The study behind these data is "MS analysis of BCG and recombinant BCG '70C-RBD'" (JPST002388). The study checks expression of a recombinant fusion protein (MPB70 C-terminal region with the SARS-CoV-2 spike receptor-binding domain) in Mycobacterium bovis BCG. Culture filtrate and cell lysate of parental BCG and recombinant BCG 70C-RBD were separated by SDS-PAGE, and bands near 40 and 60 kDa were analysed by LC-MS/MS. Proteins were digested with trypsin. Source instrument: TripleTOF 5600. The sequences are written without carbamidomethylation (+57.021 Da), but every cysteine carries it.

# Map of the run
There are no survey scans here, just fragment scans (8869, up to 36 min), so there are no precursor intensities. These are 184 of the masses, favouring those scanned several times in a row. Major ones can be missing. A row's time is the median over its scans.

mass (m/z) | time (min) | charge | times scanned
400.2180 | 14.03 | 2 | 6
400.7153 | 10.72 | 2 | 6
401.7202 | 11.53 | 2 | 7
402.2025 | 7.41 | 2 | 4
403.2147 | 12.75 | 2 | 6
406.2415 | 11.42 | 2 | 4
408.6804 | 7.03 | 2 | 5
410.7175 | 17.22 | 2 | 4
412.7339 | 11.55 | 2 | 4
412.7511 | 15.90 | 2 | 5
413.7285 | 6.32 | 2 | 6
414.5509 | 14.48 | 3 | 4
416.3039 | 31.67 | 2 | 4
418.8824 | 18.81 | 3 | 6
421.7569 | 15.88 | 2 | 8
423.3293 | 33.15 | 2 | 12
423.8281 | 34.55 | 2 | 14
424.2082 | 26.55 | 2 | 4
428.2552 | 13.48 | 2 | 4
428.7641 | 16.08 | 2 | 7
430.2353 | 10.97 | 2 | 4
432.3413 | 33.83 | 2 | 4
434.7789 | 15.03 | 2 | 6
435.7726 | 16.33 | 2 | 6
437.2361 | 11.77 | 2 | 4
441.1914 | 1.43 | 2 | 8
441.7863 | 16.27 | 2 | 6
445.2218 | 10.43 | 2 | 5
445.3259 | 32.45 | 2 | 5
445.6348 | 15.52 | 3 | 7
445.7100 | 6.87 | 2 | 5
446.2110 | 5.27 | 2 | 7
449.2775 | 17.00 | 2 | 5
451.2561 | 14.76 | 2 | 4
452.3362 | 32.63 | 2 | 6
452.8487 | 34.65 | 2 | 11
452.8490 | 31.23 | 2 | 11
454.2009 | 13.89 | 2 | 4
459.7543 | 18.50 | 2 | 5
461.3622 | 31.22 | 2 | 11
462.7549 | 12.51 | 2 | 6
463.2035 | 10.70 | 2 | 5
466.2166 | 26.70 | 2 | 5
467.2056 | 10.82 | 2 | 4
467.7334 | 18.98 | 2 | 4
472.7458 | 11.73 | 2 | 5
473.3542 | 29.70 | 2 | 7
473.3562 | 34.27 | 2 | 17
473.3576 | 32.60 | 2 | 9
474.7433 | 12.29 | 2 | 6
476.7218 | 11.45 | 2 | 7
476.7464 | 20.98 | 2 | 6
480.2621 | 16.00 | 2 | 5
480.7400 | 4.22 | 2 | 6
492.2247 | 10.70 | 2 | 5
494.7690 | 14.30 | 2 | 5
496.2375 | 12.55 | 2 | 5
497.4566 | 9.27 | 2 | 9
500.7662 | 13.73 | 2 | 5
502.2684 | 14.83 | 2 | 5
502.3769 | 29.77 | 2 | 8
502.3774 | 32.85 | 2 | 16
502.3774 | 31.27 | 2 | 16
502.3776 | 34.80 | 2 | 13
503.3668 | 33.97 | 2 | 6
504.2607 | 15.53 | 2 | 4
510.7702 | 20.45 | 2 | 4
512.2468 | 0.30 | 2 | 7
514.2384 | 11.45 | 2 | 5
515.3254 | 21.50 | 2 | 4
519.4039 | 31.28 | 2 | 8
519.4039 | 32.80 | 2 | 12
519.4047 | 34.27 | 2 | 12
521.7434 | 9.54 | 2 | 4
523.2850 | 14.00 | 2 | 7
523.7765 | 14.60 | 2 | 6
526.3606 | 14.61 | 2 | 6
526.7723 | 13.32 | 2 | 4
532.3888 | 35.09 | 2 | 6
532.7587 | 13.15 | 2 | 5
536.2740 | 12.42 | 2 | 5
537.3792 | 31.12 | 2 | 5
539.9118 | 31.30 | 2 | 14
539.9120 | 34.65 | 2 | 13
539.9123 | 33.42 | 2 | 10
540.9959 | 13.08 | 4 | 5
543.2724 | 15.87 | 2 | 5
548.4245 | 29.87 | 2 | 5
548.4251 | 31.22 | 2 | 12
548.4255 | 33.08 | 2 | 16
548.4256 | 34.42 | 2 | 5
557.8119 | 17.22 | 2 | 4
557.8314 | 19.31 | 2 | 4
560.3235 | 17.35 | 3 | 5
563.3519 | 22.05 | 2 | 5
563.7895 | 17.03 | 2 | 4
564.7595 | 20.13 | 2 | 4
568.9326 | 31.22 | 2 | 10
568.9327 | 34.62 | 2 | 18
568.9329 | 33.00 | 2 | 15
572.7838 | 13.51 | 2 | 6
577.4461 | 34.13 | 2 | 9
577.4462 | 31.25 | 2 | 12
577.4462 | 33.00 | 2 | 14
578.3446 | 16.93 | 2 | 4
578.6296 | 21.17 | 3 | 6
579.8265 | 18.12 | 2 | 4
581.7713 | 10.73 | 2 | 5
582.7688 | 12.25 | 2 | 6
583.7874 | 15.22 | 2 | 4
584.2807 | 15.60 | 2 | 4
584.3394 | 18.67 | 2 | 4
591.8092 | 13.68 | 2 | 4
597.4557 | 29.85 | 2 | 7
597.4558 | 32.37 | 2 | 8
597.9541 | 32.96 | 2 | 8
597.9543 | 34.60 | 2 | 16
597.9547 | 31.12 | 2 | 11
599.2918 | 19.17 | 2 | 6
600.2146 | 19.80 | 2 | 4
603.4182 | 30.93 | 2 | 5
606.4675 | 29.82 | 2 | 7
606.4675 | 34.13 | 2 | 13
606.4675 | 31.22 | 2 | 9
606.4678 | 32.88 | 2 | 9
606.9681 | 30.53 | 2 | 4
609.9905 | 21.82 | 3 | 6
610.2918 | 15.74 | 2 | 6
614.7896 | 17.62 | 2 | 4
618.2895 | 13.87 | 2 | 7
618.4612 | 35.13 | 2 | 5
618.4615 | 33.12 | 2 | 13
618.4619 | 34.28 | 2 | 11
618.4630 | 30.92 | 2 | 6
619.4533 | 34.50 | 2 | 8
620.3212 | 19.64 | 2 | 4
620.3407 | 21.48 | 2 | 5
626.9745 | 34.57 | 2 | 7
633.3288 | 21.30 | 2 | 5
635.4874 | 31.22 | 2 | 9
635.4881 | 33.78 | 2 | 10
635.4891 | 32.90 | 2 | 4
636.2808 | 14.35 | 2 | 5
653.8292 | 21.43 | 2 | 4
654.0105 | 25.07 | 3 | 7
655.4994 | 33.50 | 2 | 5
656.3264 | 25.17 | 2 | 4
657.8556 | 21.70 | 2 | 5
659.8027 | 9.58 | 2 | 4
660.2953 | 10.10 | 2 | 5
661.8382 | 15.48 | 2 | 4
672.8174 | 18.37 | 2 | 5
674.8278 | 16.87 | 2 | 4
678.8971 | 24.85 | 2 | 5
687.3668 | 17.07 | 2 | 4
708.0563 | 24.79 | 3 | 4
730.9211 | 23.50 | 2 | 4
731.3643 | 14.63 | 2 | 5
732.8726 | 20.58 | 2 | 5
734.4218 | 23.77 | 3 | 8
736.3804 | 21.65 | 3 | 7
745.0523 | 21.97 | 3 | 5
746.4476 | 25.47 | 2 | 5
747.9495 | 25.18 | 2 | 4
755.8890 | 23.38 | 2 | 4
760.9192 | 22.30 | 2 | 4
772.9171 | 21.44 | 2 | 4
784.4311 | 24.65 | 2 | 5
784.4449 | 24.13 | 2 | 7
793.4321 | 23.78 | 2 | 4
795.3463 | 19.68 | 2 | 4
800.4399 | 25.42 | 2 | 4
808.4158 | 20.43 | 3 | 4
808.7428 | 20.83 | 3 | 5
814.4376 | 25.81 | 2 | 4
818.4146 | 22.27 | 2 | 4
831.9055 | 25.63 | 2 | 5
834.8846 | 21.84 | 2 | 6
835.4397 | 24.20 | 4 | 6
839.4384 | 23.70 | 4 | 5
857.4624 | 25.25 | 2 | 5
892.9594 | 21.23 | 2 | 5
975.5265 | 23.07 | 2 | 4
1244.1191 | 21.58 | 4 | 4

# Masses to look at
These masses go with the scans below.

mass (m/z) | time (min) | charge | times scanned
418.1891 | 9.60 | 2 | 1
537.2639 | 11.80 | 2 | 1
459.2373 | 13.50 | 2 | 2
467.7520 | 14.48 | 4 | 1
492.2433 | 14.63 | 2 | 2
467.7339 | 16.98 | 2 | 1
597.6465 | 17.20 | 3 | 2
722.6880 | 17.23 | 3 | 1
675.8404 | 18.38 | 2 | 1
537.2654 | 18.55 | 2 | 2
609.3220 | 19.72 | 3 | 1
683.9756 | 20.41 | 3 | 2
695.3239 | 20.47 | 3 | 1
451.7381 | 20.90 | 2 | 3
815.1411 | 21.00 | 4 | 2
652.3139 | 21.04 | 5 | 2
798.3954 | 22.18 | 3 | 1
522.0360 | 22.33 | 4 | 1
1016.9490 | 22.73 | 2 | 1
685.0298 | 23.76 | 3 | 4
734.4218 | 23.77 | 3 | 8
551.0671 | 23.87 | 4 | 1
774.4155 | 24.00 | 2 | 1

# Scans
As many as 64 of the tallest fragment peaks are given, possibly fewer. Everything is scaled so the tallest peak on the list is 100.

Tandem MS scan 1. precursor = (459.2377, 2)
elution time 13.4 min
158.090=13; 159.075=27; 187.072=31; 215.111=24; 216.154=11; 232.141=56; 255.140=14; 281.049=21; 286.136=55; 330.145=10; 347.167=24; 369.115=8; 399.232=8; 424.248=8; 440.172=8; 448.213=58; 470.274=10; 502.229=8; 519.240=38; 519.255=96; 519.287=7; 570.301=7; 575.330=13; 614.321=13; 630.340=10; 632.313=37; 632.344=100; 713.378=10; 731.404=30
Possible sequences:
#1 DAVLATDGR: 99%
Peaks accounted for:
| m/z | ion |
|---|---|
| 158.09 | y1-NH3 |
| 159.08 | a2 |
| 187.07 | b2 |
| 215.11 | y2-NH3 |
| 232.14 | y2 |
| 286.14 | b3 |
| 330.15 | y3-NH3 |
| 347.17 | y3 |
| 399.23 | b4 |
| 448.21 | y4 |
| 502.23 | y5-NH3 |
| 519.26 | y5 |
| 614.32 | y6-H2O |
| 632.34 | y6 |
| 731.40 | y7 |

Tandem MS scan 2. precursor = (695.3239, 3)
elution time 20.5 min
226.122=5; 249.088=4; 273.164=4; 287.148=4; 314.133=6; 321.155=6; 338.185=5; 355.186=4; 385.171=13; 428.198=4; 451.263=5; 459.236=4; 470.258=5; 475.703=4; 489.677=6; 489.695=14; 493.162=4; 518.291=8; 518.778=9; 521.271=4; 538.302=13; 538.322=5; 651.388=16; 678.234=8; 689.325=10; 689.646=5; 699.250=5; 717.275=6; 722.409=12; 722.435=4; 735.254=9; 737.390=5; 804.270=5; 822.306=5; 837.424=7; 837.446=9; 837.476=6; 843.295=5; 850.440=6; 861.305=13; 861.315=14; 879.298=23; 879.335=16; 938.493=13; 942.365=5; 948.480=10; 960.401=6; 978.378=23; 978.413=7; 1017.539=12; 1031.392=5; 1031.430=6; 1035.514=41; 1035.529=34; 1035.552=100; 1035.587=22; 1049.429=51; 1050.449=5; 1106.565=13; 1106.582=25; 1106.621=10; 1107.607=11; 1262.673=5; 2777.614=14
Possible sequences:
#1 TM[+15.9949]QDGEGSGVAPTDALSLYR: 99%
Peaks accounted for:
| m/z | ion |
|---|---|
| 249.09 | b2 |
| 314.13 | PTD internal |
| 321.16 | y2-NH3 |
| 338.19 | y2 |
| 385.17 | APTD internal |
| 451.26 | y3 |
| 521.27 | y4-NH3 |
| 538.30 | y4 |
| 651.39 | y5 |
| 678.23 | b6 |
| 689.33 | p-H2O+++ |
| 689.65 | p-NH3+++ |
| 722.41 | y6 |
| 735.25 | b7 |
| 804.27 | b8-H2O |
| 822.31 | b8 |
| 837.45 | y7 |
| 861.31 | b9-H2O |
| 879.30 | b9 |
| 938.49 | y8 |
| 978.38 | b10 |
| 1017.54 | y9-H2O |
| 1031.39 | b11-H2O |
| 1035.55 | y9 |
| 1049.43 | b11 |
| 1106.58 | y10 |
| 1262.67 | y12 |

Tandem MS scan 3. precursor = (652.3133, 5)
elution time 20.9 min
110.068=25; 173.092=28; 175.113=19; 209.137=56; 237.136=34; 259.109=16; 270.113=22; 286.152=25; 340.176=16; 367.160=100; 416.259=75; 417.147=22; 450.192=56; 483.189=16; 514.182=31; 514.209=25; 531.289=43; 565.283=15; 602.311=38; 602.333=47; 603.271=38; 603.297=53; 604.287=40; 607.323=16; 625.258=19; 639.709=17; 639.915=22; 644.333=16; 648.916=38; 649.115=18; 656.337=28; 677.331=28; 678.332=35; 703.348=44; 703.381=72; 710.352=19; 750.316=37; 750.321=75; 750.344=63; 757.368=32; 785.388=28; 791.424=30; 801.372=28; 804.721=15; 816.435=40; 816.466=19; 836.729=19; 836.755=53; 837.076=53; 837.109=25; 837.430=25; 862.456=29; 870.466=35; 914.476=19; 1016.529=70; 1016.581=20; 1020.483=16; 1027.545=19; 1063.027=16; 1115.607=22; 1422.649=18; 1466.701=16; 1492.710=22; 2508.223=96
Possible sequences:
#1 HVPPGDM[+15.9949]PGGTAAADAAHTEDKVAELTADLQR: 90%
Peaks accounted for:
| m/z | ion |
|---|---|
| 110.07 | imm. H |
| 209.14 | a2 |
| 237.14 | b2 |
| 286.15 | y2-NH3 |
| 367.16 | PPGD internal |
| 416.26 | y3 |
| 417.15 | PGDM[+15.9949] internal |
| 531.29 | y4 |
| 602.33 | y5 |
| 603.30 | b6 |
| 648.92 | p-NH3^5 |
| 649.12 | p-NH3^5 M+1 |
| 703.38 | y6 |
| 750.32 | b7 |
| 785.39 | y23+++ |
| 816.47 | y7 |
| 836.76 | y25+++ |
| 1016.53 | y9 |
| 1063.03 | y20++ |
| 1115.61 | y10 |
| 2508.22 | y25 |

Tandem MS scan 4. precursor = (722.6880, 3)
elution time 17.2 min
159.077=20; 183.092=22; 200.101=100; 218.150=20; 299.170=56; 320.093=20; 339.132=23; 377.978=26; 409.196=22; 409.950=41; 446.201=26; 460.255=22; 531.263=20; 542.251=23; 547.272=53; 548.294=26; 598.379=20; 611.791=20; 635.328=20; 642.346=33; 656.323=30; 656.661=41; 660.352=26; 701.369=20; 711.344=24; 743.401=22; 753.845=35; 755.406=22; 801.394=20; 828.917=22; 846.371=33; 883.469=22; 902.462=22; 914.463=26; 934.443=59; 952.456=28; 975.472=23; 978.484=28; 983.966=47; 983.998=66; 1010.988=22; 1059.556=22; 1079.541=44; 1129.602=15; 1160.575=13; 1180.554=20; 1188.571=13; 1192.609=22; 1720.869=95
Possible sequences:
#1 AQVM[+15.9949]GDLDKLTGNM[+15.9949]ISNQAK: 90%
Peaks accounted for:
| m/z | ion |
|---|---|
| 159.08 | TG internal |
| 200.10 | b2 |
| 218.15 | y2 |
| 299.17 | b3 |
| 320.09 | M[+15.9949]GD internal |
| 446.20 | b4 |
| 460.26 | y4 |
| 531.26 | y10-H2O++ |
| 642.35 | y6-H2O |
| 656.32 | y18+++ |
| 656.66 | y18+++ M+1 |
| 743.40 | y7-CH4SO |
| 753.85 | b14++ |
| 801.39 | b15-H2O++ |
| 846.37 | b8 |
| 934.44 | y17++ |
| 975.47 | y18-NH3++ |
| 978.48 | y9 |
| 984.00 | y18++ |
| 1188.57 | b11 |
| 1192.61 | y11 |
| 1720.87 | y16 |

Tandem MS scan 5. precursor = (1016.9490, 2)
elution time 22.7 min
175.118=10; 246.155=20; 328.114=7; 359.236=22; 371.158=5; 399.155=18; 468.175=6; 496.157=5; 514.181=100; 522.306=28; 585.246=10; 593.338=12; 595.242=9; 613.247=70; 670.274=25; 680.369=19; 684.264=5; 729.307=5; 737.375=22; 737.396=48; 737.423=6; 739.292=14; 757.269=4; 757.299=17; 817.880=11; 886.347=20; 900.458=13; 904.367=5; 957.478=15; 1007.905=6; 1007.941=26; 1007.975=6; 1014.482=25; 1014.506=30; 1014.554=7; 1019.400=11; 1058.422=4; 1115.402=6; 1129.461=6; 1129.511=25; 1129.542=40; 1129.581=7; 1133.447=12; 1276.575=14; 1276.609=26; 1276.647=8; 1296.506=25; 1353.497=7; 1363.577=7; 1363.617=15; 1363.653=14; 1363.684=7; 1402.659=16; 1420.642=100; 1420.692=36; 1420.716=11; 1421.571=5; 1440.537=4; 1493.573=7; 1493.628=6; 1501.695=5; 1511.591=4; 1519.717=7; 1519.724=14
Possible sequences:
#1 [-17.0265]-QTDADVGSFDGGYGSAYLAR: 99%
Peaks accounted for:
| m/z | ion |
|---|---|
| 175.12 | y1 |
| 246.16 | y2 |
| 328.11 | b3 |
| 359.24 | y3 |
| 371.16 | a4 |
| 399.16 | b4 |
| 514.18 | b5 |
| 522.31 | y4 |
| 593.34 | y5 |
| 595.24 | b6-H2O |
| 613.25 | b6 |
| 670.27 | b7 |
| 680.37 | y6 |
| 729.31 | a8 |
| 737.40 | y7 |
| 739.29 | b8-H2O |
| 757.30 | b8 |
| 817.88 | y16++ |
| 886.35 | b9-H2O |
| 900.46 | y8 |
| 904.37 | b9 |
| 957.48 | y9 |
| 1007.94 | p-H2O++ |
| 1014.51 | y10 |
| 1019.40 | b10 |
| 1058.42 | b11-H2O |
| 1129.54 | y11 |
| 1133.45 | b12 |
| 1276.61 | y12 |
| 1296.51 | b13 |
| 1353.50 | b14 |
| 1363.62 | y13 |
| 1402.66 | y14-H2O |
| 1420.64 | y14 |
| 1440.54 | b15 |
| 1493.57 | b16-H2O |
| 1501.70 | y15-H2O |
| 1511.59 | b16 |
| 1519.72 | y15 |

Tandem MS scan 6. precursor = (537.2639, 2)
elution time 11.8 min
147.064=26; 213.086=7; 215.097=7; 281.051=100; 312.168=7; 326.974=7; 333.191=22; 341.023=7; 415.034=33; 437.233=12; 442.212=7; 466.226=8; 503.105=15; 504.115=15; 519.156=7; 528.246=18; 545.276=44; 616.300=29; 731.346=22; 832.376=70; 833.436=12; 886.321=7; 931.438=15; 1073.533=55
Possible sequences:
#1 AAVTDAPDGTR: 99%
Peaks accounted for:
| m/z | ion |
|---|---|
| 213.09 | PD internal |
| 333.19 | y3 |
| 466.23 | y9++ |
| 528.25 | y5-NH3 |
| 545.28 | y5 |
| 616.30 | y6 |
| 731.35 | y7 |
| 832.38 | y8 |
| 931.44 | y9 |

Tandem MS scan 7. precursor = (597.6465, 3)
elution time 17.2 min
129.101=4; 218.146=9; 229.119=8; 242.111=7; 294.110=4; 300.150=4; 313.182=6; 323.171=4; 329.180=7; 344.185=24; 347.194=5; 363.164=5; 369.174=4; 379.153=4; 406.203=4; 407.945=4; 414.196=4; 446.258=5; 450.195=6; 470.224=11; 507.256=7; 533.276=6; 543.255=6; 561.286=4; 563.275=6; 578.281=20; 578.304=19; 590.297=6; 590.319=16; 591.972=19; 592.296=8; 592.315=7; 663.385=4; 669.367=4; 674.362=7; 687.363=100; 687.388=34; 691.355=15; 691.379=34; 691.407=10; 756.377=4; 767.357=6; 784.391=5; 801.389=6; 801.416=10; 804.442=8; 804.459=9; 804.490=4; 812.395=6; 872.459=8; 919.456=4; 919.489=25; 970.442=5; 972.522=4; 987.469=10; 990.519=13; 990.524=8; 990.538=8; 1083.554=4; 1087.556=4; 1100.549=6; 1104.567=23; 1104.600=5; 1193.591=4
Possible sequences:
#1 KSYQAILDANPGSVEAK: 99%
Peaks accounted for:
| m/z | ion |
|---|---|
| 129.10 | y1-H2O |
| 218.15 | y2 |
| 229.12 | LD internal |
| 329.18 | y3-H2O |
| 344.19 | y7++ |
| 347.19 | y3 |
| 363.16 | YQA internal |
| 414.20 | LDAN internal |
| 446.26 | y4 |
| 450.20 | SYQA internal |
| 470.22 | PGSVE internal |
| 507.26 | b4 |
| 578.30 | b5 |
| 590.32 | y6 |
| 591.97 | p-NH3+++ |
| 592.32 | b11-H2O++ |
| 663.39 | a6 |
| 669.37 | y7-H2O |
| 674.36 | b6-NH3 |
| 687.36 | y7 |
| 691.38 | b6 |
| 784.39 | y8-NH3 |
| 801.42 | y8 |
| 804.46 | b7 |
| 872.46 | y9 |
| 919.49 | b8 |
| 970.44 | y10-NH3 |
| 972.52 | b9-H2O |
| 987.47 | y10 |
| 990.52 | b9 |
| 1087.56 | b10-NH3 |
| 1100.55 | y11 |
| 1104.57 | b10 |

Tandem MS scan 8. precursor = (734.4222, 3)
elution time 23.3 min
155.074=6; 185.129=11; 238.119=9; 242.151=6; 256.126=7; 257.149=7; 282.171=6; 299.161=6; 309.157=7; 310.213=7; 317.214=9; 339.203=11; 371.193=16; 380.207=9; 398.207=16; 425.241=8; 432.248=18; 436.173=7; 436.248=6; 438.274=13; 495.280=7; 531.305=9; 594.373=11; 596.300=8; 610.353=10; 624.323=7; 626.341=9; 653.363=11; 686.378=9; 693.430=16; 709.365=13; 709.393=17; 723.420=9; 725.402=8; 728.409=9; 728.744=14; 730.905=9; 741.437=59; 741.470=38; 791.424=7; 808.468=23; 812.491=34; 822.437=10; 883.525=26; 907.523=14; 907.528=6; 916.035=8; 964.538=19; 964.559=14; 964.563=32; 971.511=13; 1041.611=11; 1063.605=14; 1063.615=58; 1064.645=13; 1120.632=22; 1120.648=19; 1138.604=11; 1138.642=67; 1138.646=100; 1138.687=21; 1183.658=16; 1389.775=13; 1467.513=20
Possible sequences:
#1 ALGEPAAVVVGVPGTAAPLVDGLK: 99%
Peaks accounted for:
| m/z | ion |
|---|---|
| 185.13 | b2 |
| 242.15 | b3 |
| 310.21 | PLV internal |
| 317.21 | y3 |
| 339.20 | PAAV internal |
| 371.19 | b4 |
| 425.24 | PLVD internal |
| 432.25 | y4 |
| 438.27 | PAAVV internal |
| 531.31 | y5 |
| 610.35 | y13-H2O++ |
| 709.39 | b8 |
| 728.41 | p-H2O+++ |
| 728.74 | p-NH3+++ |
| 741.44 | y7 |
| 808.47 | b9 |
| 812.49 | y8 |
| 883.53 | y9 |
| 907.52 | b10 |
| 916.04 | y20++ |
| 964.54 | b11 |
| 1041.61 | y11 |
| 1063.62 | b12 |
| 1120.63 | y12-H2O |
| 1138.65 | y12 |
| 1389.78 | b16 |

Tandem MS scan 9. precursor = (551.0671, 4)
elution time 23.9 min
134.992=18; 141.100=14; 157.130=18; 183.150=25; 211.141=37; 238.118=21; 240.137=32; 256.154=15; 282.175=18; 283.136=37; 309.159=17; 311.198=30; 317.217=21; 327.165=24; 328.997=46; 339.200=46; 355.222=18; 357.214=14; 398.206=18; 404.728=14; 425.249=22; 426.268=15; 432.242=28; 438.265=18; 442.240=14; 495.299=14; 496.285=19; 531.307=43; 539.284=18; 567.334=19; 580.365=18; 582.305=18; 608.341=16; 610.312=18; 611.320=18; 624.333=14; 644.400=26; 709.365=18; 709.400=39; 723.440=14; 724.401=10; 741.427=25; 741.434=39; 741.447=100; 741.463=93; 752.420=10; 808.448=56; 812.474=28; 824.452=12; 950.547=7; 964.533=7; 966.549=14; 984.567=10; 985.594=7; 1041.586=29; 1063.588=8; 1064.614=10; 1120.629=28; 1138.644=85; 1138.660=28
Same neutral mass as scan 8, in a different charge state. Shared peaks include scan 8's b8, b11, y3, y4, y5, y7, y8 and y12.
Possible sequences:
#1 ALGEPAAVVVGVPGTAAPLVDGLK: 99%
Peaks accounted for:
| m/z | ion |
|---|---|
| 157.13 | a2 |
| 317.22 | y3 |
| 327.17 | PGTA internal |
| 339.20 | PAAV internal |
| 432.24 | y4 |
| 438.27 | PAAVV internal |
| 531.31 | y5 |
| 539.28 | b6 |
| 610.31 | b7 |
| 644.40 | y6 |
| 709.40 | b8 |
| 723.44 | y7-H2O |
| 741.45 | y7 |
| 808.45 | b9 |
| 812.47 | y8 |
| 964.53 | b11 |
| 966.55 | y10-H2O |
| 984.57 | y10 |
| 1041.59 | y11 |
| 1063.59 | b12 |
| 1120.63 | y12-H2O |
| 1138.64 | y12 |

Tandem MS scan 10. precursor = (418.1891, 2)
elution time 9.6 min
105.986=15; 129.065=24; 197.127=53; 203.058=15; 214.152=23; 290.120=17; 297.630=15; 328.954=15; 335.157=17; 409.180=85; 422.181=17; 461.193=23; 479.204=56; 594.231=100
Possible sequences:
#1 QIDGSCR: 98%
Peaks accounted for:
| m/z | ion |
|---|---|
| 214.15 | a2 |
| 409.18 | p-H2O++ |
| 422.18 | y3 |
| 461.19 | y4-H2O |
| 479.20 | y4 |
| 594.23 | y5 |

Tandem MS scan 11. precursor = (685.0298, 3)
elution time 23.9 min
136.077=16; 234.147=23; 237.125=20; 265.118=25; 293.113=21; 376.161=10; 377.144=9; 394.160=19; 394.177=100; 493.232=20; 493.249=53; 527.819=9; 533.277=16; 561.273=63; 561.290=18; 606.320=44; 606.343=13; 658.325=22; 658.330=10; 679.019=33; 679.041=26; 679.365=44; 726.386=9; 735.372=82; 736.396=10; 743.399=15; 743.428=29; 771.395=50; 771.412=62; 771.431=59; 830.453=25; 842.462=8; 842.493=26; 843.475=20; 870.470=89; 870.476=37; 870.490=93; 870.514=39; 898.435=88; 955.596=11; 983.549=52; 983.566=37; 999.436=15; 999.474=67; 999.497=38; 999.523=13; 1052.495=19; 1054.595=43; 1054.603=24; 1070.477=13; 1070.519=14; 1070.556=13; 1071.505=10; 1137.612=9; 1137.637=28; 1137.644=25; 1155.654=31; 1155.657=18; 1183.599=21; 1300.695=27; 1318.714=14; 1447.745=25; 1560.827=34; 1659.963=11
Possible sequences:
#1 RPGSYPIVLATYEIVCSK: 99%
Peaks accounted for:
| m/z | ion |
|---|---|
| 136.08 | imm. Y |
| 234.15 | y2 |
| 237.13 | TY-CO internal |
| 265.12 | TY internal |
| 293.11 | YE internal |
| 376.16 | y3-H2O |
| 377.14 | y3-NH3 |
| 394.16 | TYE internal |
| 394.18 | y3 |
| 493.25 | y4 |
| 561.27 | b5 |
| 606.32 | y5 |
| 658.33 | b6 |
| 679.02 | p-H2O+++ |
| 679.37 | p-NH3+++ |
| 735.37 | y6 |
| 771.41 | b7 |
| 830.45 | b15++ |
| 842.49 | a8 |
| 870.49 | b8 |
| 898.44 | y7 |
| 983.57 | b9 |
| 999.47 | y8 |
| 1052.50 | y9-H2O |
| 1054.60 | b10 |
| 1070.52 | y9 |
| 1137.64 | b11-H2O |
| 1155.65 | b11 |
| 1183.60 | y10 |
| 1300.70 | b12-H2O |
| 1318.71 | b12 |
| 1447.75 | b13 |
| 1560.83 | b14 |

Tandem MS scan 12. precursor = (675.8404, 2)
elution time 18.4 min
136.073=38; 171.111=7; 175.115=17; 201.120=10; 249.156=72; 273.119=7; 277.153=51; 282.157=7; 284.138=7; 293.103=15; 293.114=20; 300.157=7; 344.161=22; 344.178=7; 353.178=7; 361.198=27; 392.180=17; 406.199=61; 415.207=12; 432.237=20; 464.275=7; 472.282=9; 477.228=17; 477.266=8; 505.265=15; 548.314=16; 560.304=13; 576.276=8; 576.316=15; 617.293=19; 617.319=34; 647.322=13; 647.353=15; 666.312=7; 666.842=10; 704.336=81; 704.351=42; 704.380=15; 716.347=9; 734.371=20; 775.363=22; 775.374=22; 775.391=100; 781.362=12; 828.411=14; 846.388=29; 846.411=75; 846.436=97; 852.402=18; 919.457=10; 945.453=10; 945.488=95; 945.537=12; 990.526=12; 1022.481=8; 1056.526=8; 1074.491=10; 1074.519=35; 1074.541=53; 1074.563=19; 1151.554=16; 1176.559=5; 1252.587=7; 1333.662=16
Possible sequences:
#1 LYEVAASGQAWR: 99%
Peaks accounted for:
| m/z | ion |
|---|---|
| 136.07 | imm. Y |
| 249.16 | a2 |
| 273.12 | SGQ internal |
| 277.15 | b2 |
| 293.11 | YE internal |
| 300.16 | EVA internal |
| 344.16 | y6-NH3++ |
| 344.18 | y2-NH3 |
| 361.20 | y2 |
| 392.18 | YEV internal |
| 406.20 | b3 |
| 415.21 | y3-NH3 |
| 432.24 | y3 |
| 505.27 | b4 |
| 560.30 | y4 |
| 617.32 | y5 |
| 666.84 | p-H2O++ |
| 704.35 | y6 |
| 716.35 | b7-H2O |
| 734.37 | b7 |
| 775.39 | y7 |
| 828.41 | y8-H2O |
| 846.41 | y8 |
| 919.46 | b9 |
| 945.49 | y9 |
| 1056.53 | y10-H2O |
| 1074.54 | y10 |
| 1176.56 | b11 |

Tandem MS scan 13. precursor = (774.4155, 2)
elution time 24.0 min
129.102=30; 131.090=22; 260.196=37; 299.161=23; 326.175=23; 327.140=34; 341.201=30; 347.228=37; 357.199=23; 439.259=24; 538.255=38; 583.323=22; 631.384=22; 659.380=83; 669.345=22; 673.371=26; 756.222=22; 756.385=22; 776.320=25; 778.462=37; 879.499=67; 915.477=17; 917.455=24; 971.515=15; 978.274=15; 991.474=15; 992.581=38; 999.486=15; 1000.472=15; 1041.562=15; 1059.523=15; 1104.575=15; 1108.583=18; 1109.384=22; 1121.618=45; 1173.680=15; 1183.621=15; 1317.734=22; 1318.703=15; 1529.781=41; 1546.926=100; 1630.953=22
Possible sequences:
#1 ETPVELTFGQVSKI: 99%
Peaks accounted for:
| m/z | ion |
|---|---|
| 260.20 | y2 |
| 347.23 | y3 |
| 538.26 | b5-H2O |
| 631.38 | y6 |
| 659.38 | y12++ |
| 669.35 | b6 |
| 879.50 | y8 |
| 917.46 | b8 |
| 992.58 | y9 |
| 1104.58 | y10-NH3 |
| 1121.62 | y10 |
| 1183.62 | b11-H2O |
| 1317.73 | y12 |

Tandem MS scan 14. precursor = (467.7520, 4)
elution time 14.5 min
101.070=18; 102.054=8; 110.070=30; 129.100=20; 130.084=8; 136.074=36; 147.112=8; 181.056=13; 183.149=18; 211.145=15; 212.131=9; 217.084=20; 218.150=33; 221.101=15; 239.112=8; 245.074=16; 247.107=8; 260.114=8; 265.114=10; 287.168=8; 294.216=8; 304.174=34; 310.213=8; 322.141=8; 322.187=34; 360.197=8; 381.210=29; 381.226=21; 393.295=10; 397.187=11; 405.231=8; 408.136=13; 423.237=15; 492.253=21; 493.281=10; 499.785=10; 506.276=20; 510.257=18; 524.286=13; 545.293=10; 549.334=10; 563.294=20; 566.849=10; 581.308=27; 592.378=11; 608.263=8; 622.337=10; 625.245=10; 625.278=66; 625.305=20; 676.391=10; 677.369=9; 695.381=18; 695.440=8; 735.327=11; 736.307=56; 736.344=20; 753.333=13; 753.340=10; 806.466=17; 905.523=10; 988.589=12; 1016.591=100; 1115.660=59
Possible sequences:
#1 ALHTTGPKPLVQDEYAK: 99%
Peaks accounted for:
| m/z | ion |
|---|---|
| 101.07 | imm. Q |
| 102.05 | imm. E |
| 110.07 | imm. H |
| 130.08 | y1-NH3 |
| 136.07 | imm. Y |
| 147.11 | y1 |
| 183.15 | PL-CO internal |
| 211.15 | PL internal |
| 218.15 | y2 |
| 304.17 | b3-H2O |
| 310.21 | PLV internal |
| 322.19 | b3 |
| 381.21 | y3 |
| 397.19 | HTTG internal |
| 405.23 | b4-H2O |
| 423.24 | b4 |
| 492.25 | y4-H2O |
| 499.79 | b10-H2O++ |
| 506.28 | b5-H2O |
| 510.26 | y4 |
| 524.29 | b5 |
| 549.33 | b11-H2O++ |
| 563.29 | b6-H2O |
| 581.31 | b6 |
| 608.26 | y5-NH3 |
| 625.28 | y5 |
| 735.33 | y6-H2O |
| 736.31 | y6-NH3 |
| 753.34 | y6 |
| 806.47 | b8 |
| 1016.59 | b10 |
| 1115.66 | b11 |

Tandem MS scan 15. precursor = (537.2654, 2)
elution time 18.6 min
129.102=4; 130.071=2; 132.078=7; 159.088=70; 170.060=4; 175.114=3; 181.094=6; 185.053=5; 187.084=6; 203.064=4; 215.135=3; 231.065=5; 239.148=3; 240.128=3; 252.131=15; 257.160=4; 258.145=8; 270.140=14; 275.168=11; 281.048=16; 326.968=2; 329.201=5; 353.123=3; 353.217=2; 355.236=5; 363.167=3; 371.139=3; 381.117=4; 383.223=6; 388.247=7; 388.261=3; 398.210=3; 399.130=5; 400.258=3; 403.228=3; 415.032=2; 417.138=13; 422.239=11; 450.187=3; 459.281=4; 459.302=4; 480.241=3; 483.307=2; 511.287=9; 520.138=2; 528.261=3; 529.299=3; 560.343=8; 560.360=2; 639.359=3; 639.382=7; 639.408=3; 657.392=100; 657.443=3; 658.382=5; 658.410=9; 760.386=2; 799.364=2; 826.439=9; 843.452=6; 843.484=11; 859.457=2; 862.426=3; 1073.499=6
Possible sequences:
#1 DDWPTALQK: 98%
Peaks accounted for:
| m/z | ion |
|---|---|
| 129.10 | y1-H2O |
| 203.06 | a2 |
| 231.07 | b2 |
| 257.16 | y2-H2O |
| 258.15 | y2-NH3 |
| 275.17 | y2 |
| 329.20 | y6++ |
| 388.26 | y3 |
| 399.13 | b3-H2O |
| 417.14 | b3 |
| 422.24 | y7++ |
| 511.29 | PTALQ internal |
| 528.26 | p-H2O++ |
| 560.34 | y5 |
| 639.38 | y6-H2O |
| 657.39 | y6 |
| 799.36 | b7 |
| 826.44 | y7-NH3 |
| 843.48 | y7 |

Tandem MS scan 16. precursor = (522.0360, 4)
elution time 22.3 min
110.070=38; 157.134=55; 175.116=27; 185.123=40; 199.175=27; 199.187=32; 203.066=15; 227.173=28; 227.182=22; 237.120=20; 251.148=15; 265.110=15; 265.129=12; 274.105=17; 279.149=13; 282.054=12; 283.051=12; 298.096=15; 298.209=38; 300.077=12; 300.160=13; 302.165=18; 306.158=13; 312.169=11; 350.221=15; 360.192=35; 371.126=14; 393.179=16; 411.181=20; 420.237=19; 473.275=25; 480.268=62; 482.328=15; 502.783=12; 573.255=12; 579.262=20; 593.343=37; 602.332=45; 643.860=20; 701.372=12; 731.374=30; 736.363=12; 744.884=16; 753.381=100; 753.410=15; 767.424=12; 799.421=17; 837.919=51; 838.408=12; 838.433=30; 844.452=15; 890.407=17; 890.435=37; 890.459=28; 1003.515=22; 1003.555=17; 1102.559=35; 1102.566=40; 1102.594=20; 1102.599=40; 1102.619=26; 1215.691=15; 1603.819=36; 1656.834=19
Possible sequences:
#1 LLALADSDAIVLHCLPAHR: 99%
Peaks accounted for:
| m/z | ion |
|---|---|
| 110.07 | imm. H |
| 175.12 | y1 |
| 227.17 | b2 |
| 298.21 | b3 |
| 411.18 | LHC internal |
| 480.27 | y4 |
| 482.33 | b5 |
| 593.34 | y5 |
| 643.86 | y11++ |
| 701.37 | y12++ |
| 736.36 | y6-NH3 |
| 744.88 | y13++ |
| 753.38 | y6 |
| 799.42 | b8 |
| 837.92 | y15++ |
| 890.44 | y7 |
| 1003.52 | y8 |
| 1102.59 | y9 |
| 1215.69 | y10 |
| 1603.82 | y14 |
| 1656.83 | y15-H2O |

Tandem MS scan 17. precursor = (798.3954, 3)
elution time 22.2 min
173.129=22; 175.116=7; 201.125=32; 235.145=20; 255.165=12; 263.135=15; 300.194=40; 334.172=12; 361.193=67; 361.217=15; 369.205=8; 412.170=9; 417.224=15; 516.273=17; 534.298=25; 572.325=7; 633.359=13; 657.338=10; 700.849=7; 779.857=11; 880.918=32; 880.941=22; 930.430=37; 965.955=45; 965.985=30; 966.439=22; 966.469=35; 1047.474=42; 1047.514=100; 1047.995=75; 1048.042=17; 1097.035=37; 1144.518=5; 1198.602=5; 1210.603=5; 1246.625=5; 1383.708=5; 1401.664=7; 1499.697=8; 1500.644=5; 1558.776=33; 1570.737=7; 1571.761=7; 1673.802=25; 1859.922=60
Possible sequences:
#1 SLVYAVSDSASEPDRQVLDWR: 99%
Peaks accounted for:
| m/z | ion |
|---|---|
| 173.13 | a2 |
| 175.12 | y1 |
| 201.13 | b2 |
| 300.19 | b3 |
| 361.19 | y2 |
| 516.27 | b5-H2O |
| 534.30 | b5 |
| 633.36 | b6 |
| 657.34 | y10++ |
| 700.85 | y11++ |
| 880.92 | y15++ |
| 930.43 | y16++ |
| 965.96 | y17++ |
| 1047.51 | y18++ |
| 1097.04 | y19++ |
| 1558.78 | y13 |
| 1673.80 | y14 |
| 1859.92 | y16 |

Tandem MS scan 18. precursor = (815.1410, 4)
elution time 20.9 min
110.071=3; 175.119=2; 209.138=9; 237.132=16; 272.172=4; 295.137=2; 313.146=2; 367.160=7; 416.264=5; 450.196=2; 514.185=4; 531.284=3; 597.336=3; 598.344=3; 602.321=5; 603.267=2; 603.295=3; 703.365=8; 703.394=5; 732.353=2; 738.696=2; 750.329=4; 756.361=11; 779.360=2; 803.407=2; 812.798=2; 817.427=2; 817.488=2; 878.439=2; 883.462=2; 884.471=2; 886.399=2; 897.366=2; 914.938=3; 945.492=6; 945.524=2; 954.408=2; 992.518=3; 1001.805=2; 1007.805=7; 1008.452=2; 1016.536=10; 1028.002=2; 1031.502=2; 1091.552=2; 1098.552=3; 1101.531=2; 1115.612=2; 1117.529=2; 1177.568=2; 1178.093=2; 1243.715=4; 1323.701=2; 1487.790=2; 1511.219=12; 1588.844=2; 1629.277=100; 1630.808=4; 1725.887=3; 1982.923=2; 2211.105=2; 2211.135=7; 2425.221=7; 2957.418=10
The same neutral mass as scan 3, in a different charge state and at about the same time. The peaks in common include scan 3's b6, b7, y3, y4, y5, y6, y9 and y10.
Possible sequences:
#1 HVPPGDM[+15.9949]PGGTAAADAAHTEDKVAELTADLQR: 99%
Peaks accounted for:
| m/z | ion |
|---|---|
| 110.07 | imm. H |
| 175.12 | y1 |
| 209.14 | a2 |
| 237.13 | b2 |
| 367.16 | PPGD internal |
| 416.26 | y3 |
| 531.28 | y4 |
| 602.32 | y5 |
| 603.30 | b6 |
| 703.37 | y6 |
| 750.33 | b7 |
| 886.40 | b9-H2O |
| 945.49 | y8 |
| 1007.81 | y30+++ |
| 1016.54 | y9 |
| 1098.55 | y21++ |
| 1115.61 | y10 |
| 1177.57 | y23++ |
| 1243.72 | y11 |
| 1487.79 | y13 |
| 1511.22 | y30++ |
| 1588.84 | y14 |
| 1629.28 | p++ |
| 1725.89 | y15 |
| 2957.42 | y30-CH4SO |

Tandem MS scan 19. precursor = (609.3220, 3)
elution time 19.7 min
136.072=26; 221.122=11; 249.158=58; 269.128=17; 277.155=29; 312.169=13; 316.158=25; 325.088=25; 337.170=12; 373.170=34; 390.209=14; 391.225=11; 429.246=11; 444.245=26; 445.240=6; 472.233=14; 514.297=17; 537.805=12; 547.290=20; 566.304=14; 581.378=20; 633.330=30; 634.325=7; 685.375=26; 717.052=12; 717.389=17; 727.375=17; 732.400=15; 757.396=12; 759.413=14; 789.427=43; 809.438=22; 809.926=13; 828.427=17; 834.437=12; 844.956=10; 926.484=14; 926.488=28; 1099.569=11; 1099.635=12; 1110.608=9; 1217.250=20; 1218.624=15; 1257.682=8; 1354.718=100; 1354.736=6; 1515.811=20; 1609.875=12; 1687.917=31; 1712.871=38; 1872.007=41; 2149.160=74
Possible sequences:
#1 LGSDVPFALHGGTALGTGR: 99%
Peaks accounted for:
| m/z | ion |
|---|---|
| 316.16 | y3-NH3 |
| 373.17 | b4 |
| 390.21 | y4 |
| 429.25 | PFAL internal |
| 444.25 | a5 |
| 472.23 | b5 |
| 547.29 | y12-NH3++ |
| 566.30 | PFALH internal |
| 732.40 | y8 |
| 789.43 | y9 |
| 828.43 | y17++ |
| 926.48 | y10 |
| 1110.61 | y12 |
| 1257.68 | y13 |
| 1354.72 | y14 |
| 1712.87 | y18 |

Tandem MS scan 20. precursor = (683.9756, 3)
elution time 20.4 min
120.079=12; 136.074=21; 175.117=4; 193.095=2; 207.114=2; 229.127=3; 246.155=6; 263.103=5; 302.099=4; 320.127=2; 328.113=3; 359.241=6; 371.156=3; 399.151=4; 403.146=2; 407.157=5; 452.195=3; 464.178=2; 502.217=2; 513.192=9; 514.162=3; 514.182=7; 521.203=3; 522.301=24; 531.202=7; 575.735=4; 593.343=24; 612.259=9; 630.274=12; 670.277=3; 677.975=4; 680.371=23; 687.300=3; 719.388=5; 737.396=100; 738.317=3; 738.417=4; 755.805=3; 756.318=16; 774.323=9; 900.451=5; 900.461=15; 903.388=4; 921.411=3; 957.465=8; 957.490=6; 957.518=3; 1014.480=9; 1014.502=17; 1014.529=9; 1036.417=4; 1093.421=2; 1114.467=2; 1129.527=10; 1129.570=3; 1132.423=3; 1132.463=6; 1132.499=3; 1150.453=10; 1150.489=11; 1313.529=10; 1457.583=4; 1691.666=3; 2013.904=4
Compared with scan 5, the neutral mass is about 17.02 Da heavier. Recurring here: scan 5's y4, y5, y6, y7, y8, y9, y10 and y11. Moved by the same mass: scan 5's b5 to 531.20, b6 to 630.27, b7 to 687.30, b8 to 774.32, b10 to 1036.42.
Possible sequences:
#1 QTDADVGSFDGGYGSAYLAR: 99%
Peaks accounted for:
| m/z | ion |
|---|---|
| 120.08 | imm. F |
| 136.07 | imm. Y |
| 175.12 | y1 |
| 229.13 | y2-NH3 |
| 246.16 | y2 |
| 263.10 | FD internal |
| 302.10 | DAD internal |
| 320.13 | FDG internal |
| 328.11 | b3-NH3 |
| 359.24 | y3 |
| 399.15 | b4-NH3 |
| 403.15 | TDAD internal |
| 407.16 | GSFD internal |
| 513.19 | b5-H2O |
| 514.18 | b5-NH3 |
| 522.30 | y4 |
| 531.20 | b5 |
| 593.34 | y5 |
| 612.26 | b6-H2O |
| 630.27 | b6 |
| 670.28 | b7-NH3 |
| 677.98 | p-H2O+++ |
| 680.37 | y6 |
| 687.30 | b7 |
| 719.39 | y7-H2O |
| 737.40 | y7 |
| 756.32 | b8-H2O |
| 774.32 | b8 |
| 900.46 | y8 |
| 903.39 | b9-H2O |
| 921.41 | b9 |
| 957.49 | y9 |
| 1014.50 | y10 |
| 1036.42 | b10 |
| 1129.53 | y11 |
| 1132.46 | b12-H2O |
| 1150.45 | b12 |
| 1313.53 | b13 |
| 1457.58 | b15 |
| 1691.67 | b17 |

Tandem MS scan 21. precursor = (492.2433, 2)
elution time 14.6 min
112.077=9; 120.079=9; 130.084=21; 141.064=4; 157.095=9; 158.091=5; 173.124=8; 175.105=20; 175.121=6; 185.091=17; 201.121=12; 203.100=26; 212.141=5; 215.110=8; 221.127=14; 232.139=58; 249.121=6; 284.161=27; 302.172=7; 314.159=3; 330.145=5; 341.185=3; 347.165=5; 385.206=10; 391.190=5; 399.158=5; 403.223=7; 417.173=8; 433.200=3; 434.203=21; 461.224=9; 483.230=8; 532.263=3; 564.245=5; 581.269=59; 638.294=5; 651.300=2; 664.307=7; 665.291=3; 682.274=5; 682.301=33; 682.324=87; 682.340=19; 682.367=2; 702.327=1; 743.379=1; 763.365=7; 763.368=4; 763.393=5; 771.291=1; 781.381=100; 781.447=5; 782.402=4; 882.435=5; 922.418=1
Possible sequences:
#1 TTVTFSDGR: 99%
Peaks accounted for:
| m/z | ion |
|---|---|
| 120.08 | imm. F |
| 158.09 | y1-NH3 |
| 175.11 | a2 |
| 175.12 | y1 |
| 185.09 | b2-H2O |
| 203.10 | b2 |
| 215.11 | y2-NH3 |
| 232.14 | y2 |
| 284.16 | b3-H2O |
| 302.17 | b3 |
| 330.15 | y3-NH3 |
| 347.17 | y3 |
| 385.21 | b4-H2O |
| 391.19 | y7++ |
| 403.22 | b4 |
| 417.17 | y4-NH3 |
| 433.20 | y8-NH3++ |
| 434.20 | y4 |
| 483.23 | p-H2O++ |
| 564.25 | y5-NH3 |
| 581.27 | y5 |
| 664.31 | y6-H2O |
| 665.29 | y6-NH3 |
| 682.32 | y6 |
| 763.37 | y7-H2O |
| 781.38 | y7 |
| 882.44 | y8 |

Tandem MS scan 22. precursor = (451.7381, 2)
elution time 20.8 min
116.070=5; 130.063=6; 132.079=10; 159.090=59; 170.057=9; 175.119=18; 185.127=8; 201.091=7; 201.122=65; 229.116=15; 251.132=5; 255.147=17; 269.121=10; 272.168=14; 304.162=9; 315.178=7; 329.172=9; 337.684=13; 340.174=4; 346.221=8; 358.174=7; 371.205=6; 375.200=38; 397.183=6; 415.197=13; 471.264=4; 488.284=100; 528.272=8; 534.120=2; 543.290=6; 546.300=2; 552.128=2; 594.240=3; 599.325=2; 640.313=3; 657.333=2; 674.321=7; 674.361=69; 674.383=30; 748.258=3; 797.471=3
Possible sequences:
#1 DLWLAER: 98%
Peaks accounted for:
| m/z | ion |
|---|---|
| 159.09 | imm. W |
| 175.12 | y1 |
| 185.13 | LA internal |
| 201.12 | a2 |
| 229.12 | b2 |
| 304.16 | y2 |
| 329.17 | y5-NH3++ |
| 337.68 | y5++ |
| 358.17 | y3-NH3 |
| 371.21 | WLA internal |
| 375.20 | y3 |
| 397.18 | b3-H2O |
| 415.20 | b3 |
| 471.26 | y4-NH3 |
| 488.28 | y4 |
| 528.27 | b4 |
| 599.33 | b5 |
| 657.33 | y5-NH3 |
| 674.36 | y5 |

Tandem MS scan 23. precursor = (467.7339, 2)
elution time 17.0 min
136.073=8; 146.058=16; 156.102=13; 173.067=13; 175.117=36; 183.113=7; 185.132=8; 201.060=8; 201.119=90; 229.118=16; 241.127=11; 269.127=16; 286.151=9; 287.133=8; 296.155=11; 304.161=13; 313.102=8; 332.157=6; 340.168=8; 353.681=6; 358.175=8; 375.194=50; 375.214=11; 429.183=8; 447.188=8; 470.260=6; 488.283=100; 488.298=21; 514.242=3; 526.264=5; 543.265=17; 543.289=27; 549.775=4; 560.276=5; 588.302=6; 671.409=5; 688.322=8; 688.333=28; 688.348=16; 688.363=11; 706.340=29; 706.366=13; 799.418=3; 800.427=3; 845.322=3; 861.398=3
Relative to scan 22, this peptide measures about 31.99 Da heavier. Shared peaks include scan 22's b2, y1, y2, y3 and y4. Shifted by that mass, divided by the ion's charge: that scan's b3 to 447.19, b4 to 560.28, y5 to 706.34, y5++ to 353.68.
Possible sequences:
#1 DLW[+31.9898]LAER: 90%
Peaks accounted for:
| m/z | ion |
|---|---|
| 175.12 | y1 |
| 201.12 | a2 |
| 229.12 | b2 |
| 286.15 | y2-H2O |
| 287.13 | y2-NH3 |
| 304.16 | y2 |
| 353.68 | y5++ |
| 358.18 | y3-NH3 |
| 375.19 | y3 |
| 429.18 | b3-H2O |
| 447.19 | b3 |
| 488.28 | y4 |
| 560.28 | b4 |
| 688.35 | y5-H2O |
| 706.34 | y5 |

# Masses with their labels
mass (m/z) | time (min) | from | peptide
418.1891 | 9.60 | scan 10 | QIDGSCR
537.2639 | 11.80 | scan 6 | AAVTDAPDGTR
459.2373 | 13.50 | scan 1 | DAVLATDGR
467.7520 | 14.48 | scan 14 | ALHTTGPKPLVQDEYAK
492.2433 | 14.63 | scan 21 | TTVTFSDGR
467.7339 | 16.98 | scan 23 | DLW[+31.9898]LAER
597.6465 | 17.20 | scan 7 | KSYQAILDANPGSVEAK
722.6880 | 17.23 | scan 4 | AQVM[+15.9949]GDLDKLTGNM[+15.9949]ISNQAK
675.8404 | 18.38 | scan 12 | LYEVAASGQAWR
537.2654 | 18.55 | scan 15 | DDWPTALQK
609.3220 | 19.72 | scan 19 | LGSDVPFALHGGTALGTGR
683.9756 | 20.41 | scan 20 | QTDADVGSFDGGYGSAYLAR
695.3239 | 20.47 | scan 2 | TM[+15.9949]QDGEGSGVAPTDALSLYR
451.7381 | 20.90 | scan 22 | DLWLAER
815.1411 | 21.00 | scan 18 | HVPPGDM[+15.9949]PGGTAAADAAHTEDKVAELTADLQR
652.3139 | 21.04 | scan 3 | HVPPGDM[+15.9949]PGGTAAADAAHTEDKVAELTADLQR
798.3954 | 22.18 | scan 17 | SLVYAVSDSASEPDRQVLDWR
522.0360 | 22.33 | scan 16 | LLALADSDAIVLHCLPAHR
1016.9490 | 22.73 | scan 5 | [-17.0265]-QTDADVGSFDGGYGSAYLAR
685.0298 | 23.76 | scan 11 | RPGSYPIVLATYEIVCSK
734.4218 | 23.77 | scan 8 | ALGEPAAVVVGVPGTAAPLVDGLK
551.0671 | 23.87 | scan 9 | ALGEPAAVVVGVPGTAAPLVDGLK
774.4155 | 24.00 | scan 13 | ETPVELTFGQVSKI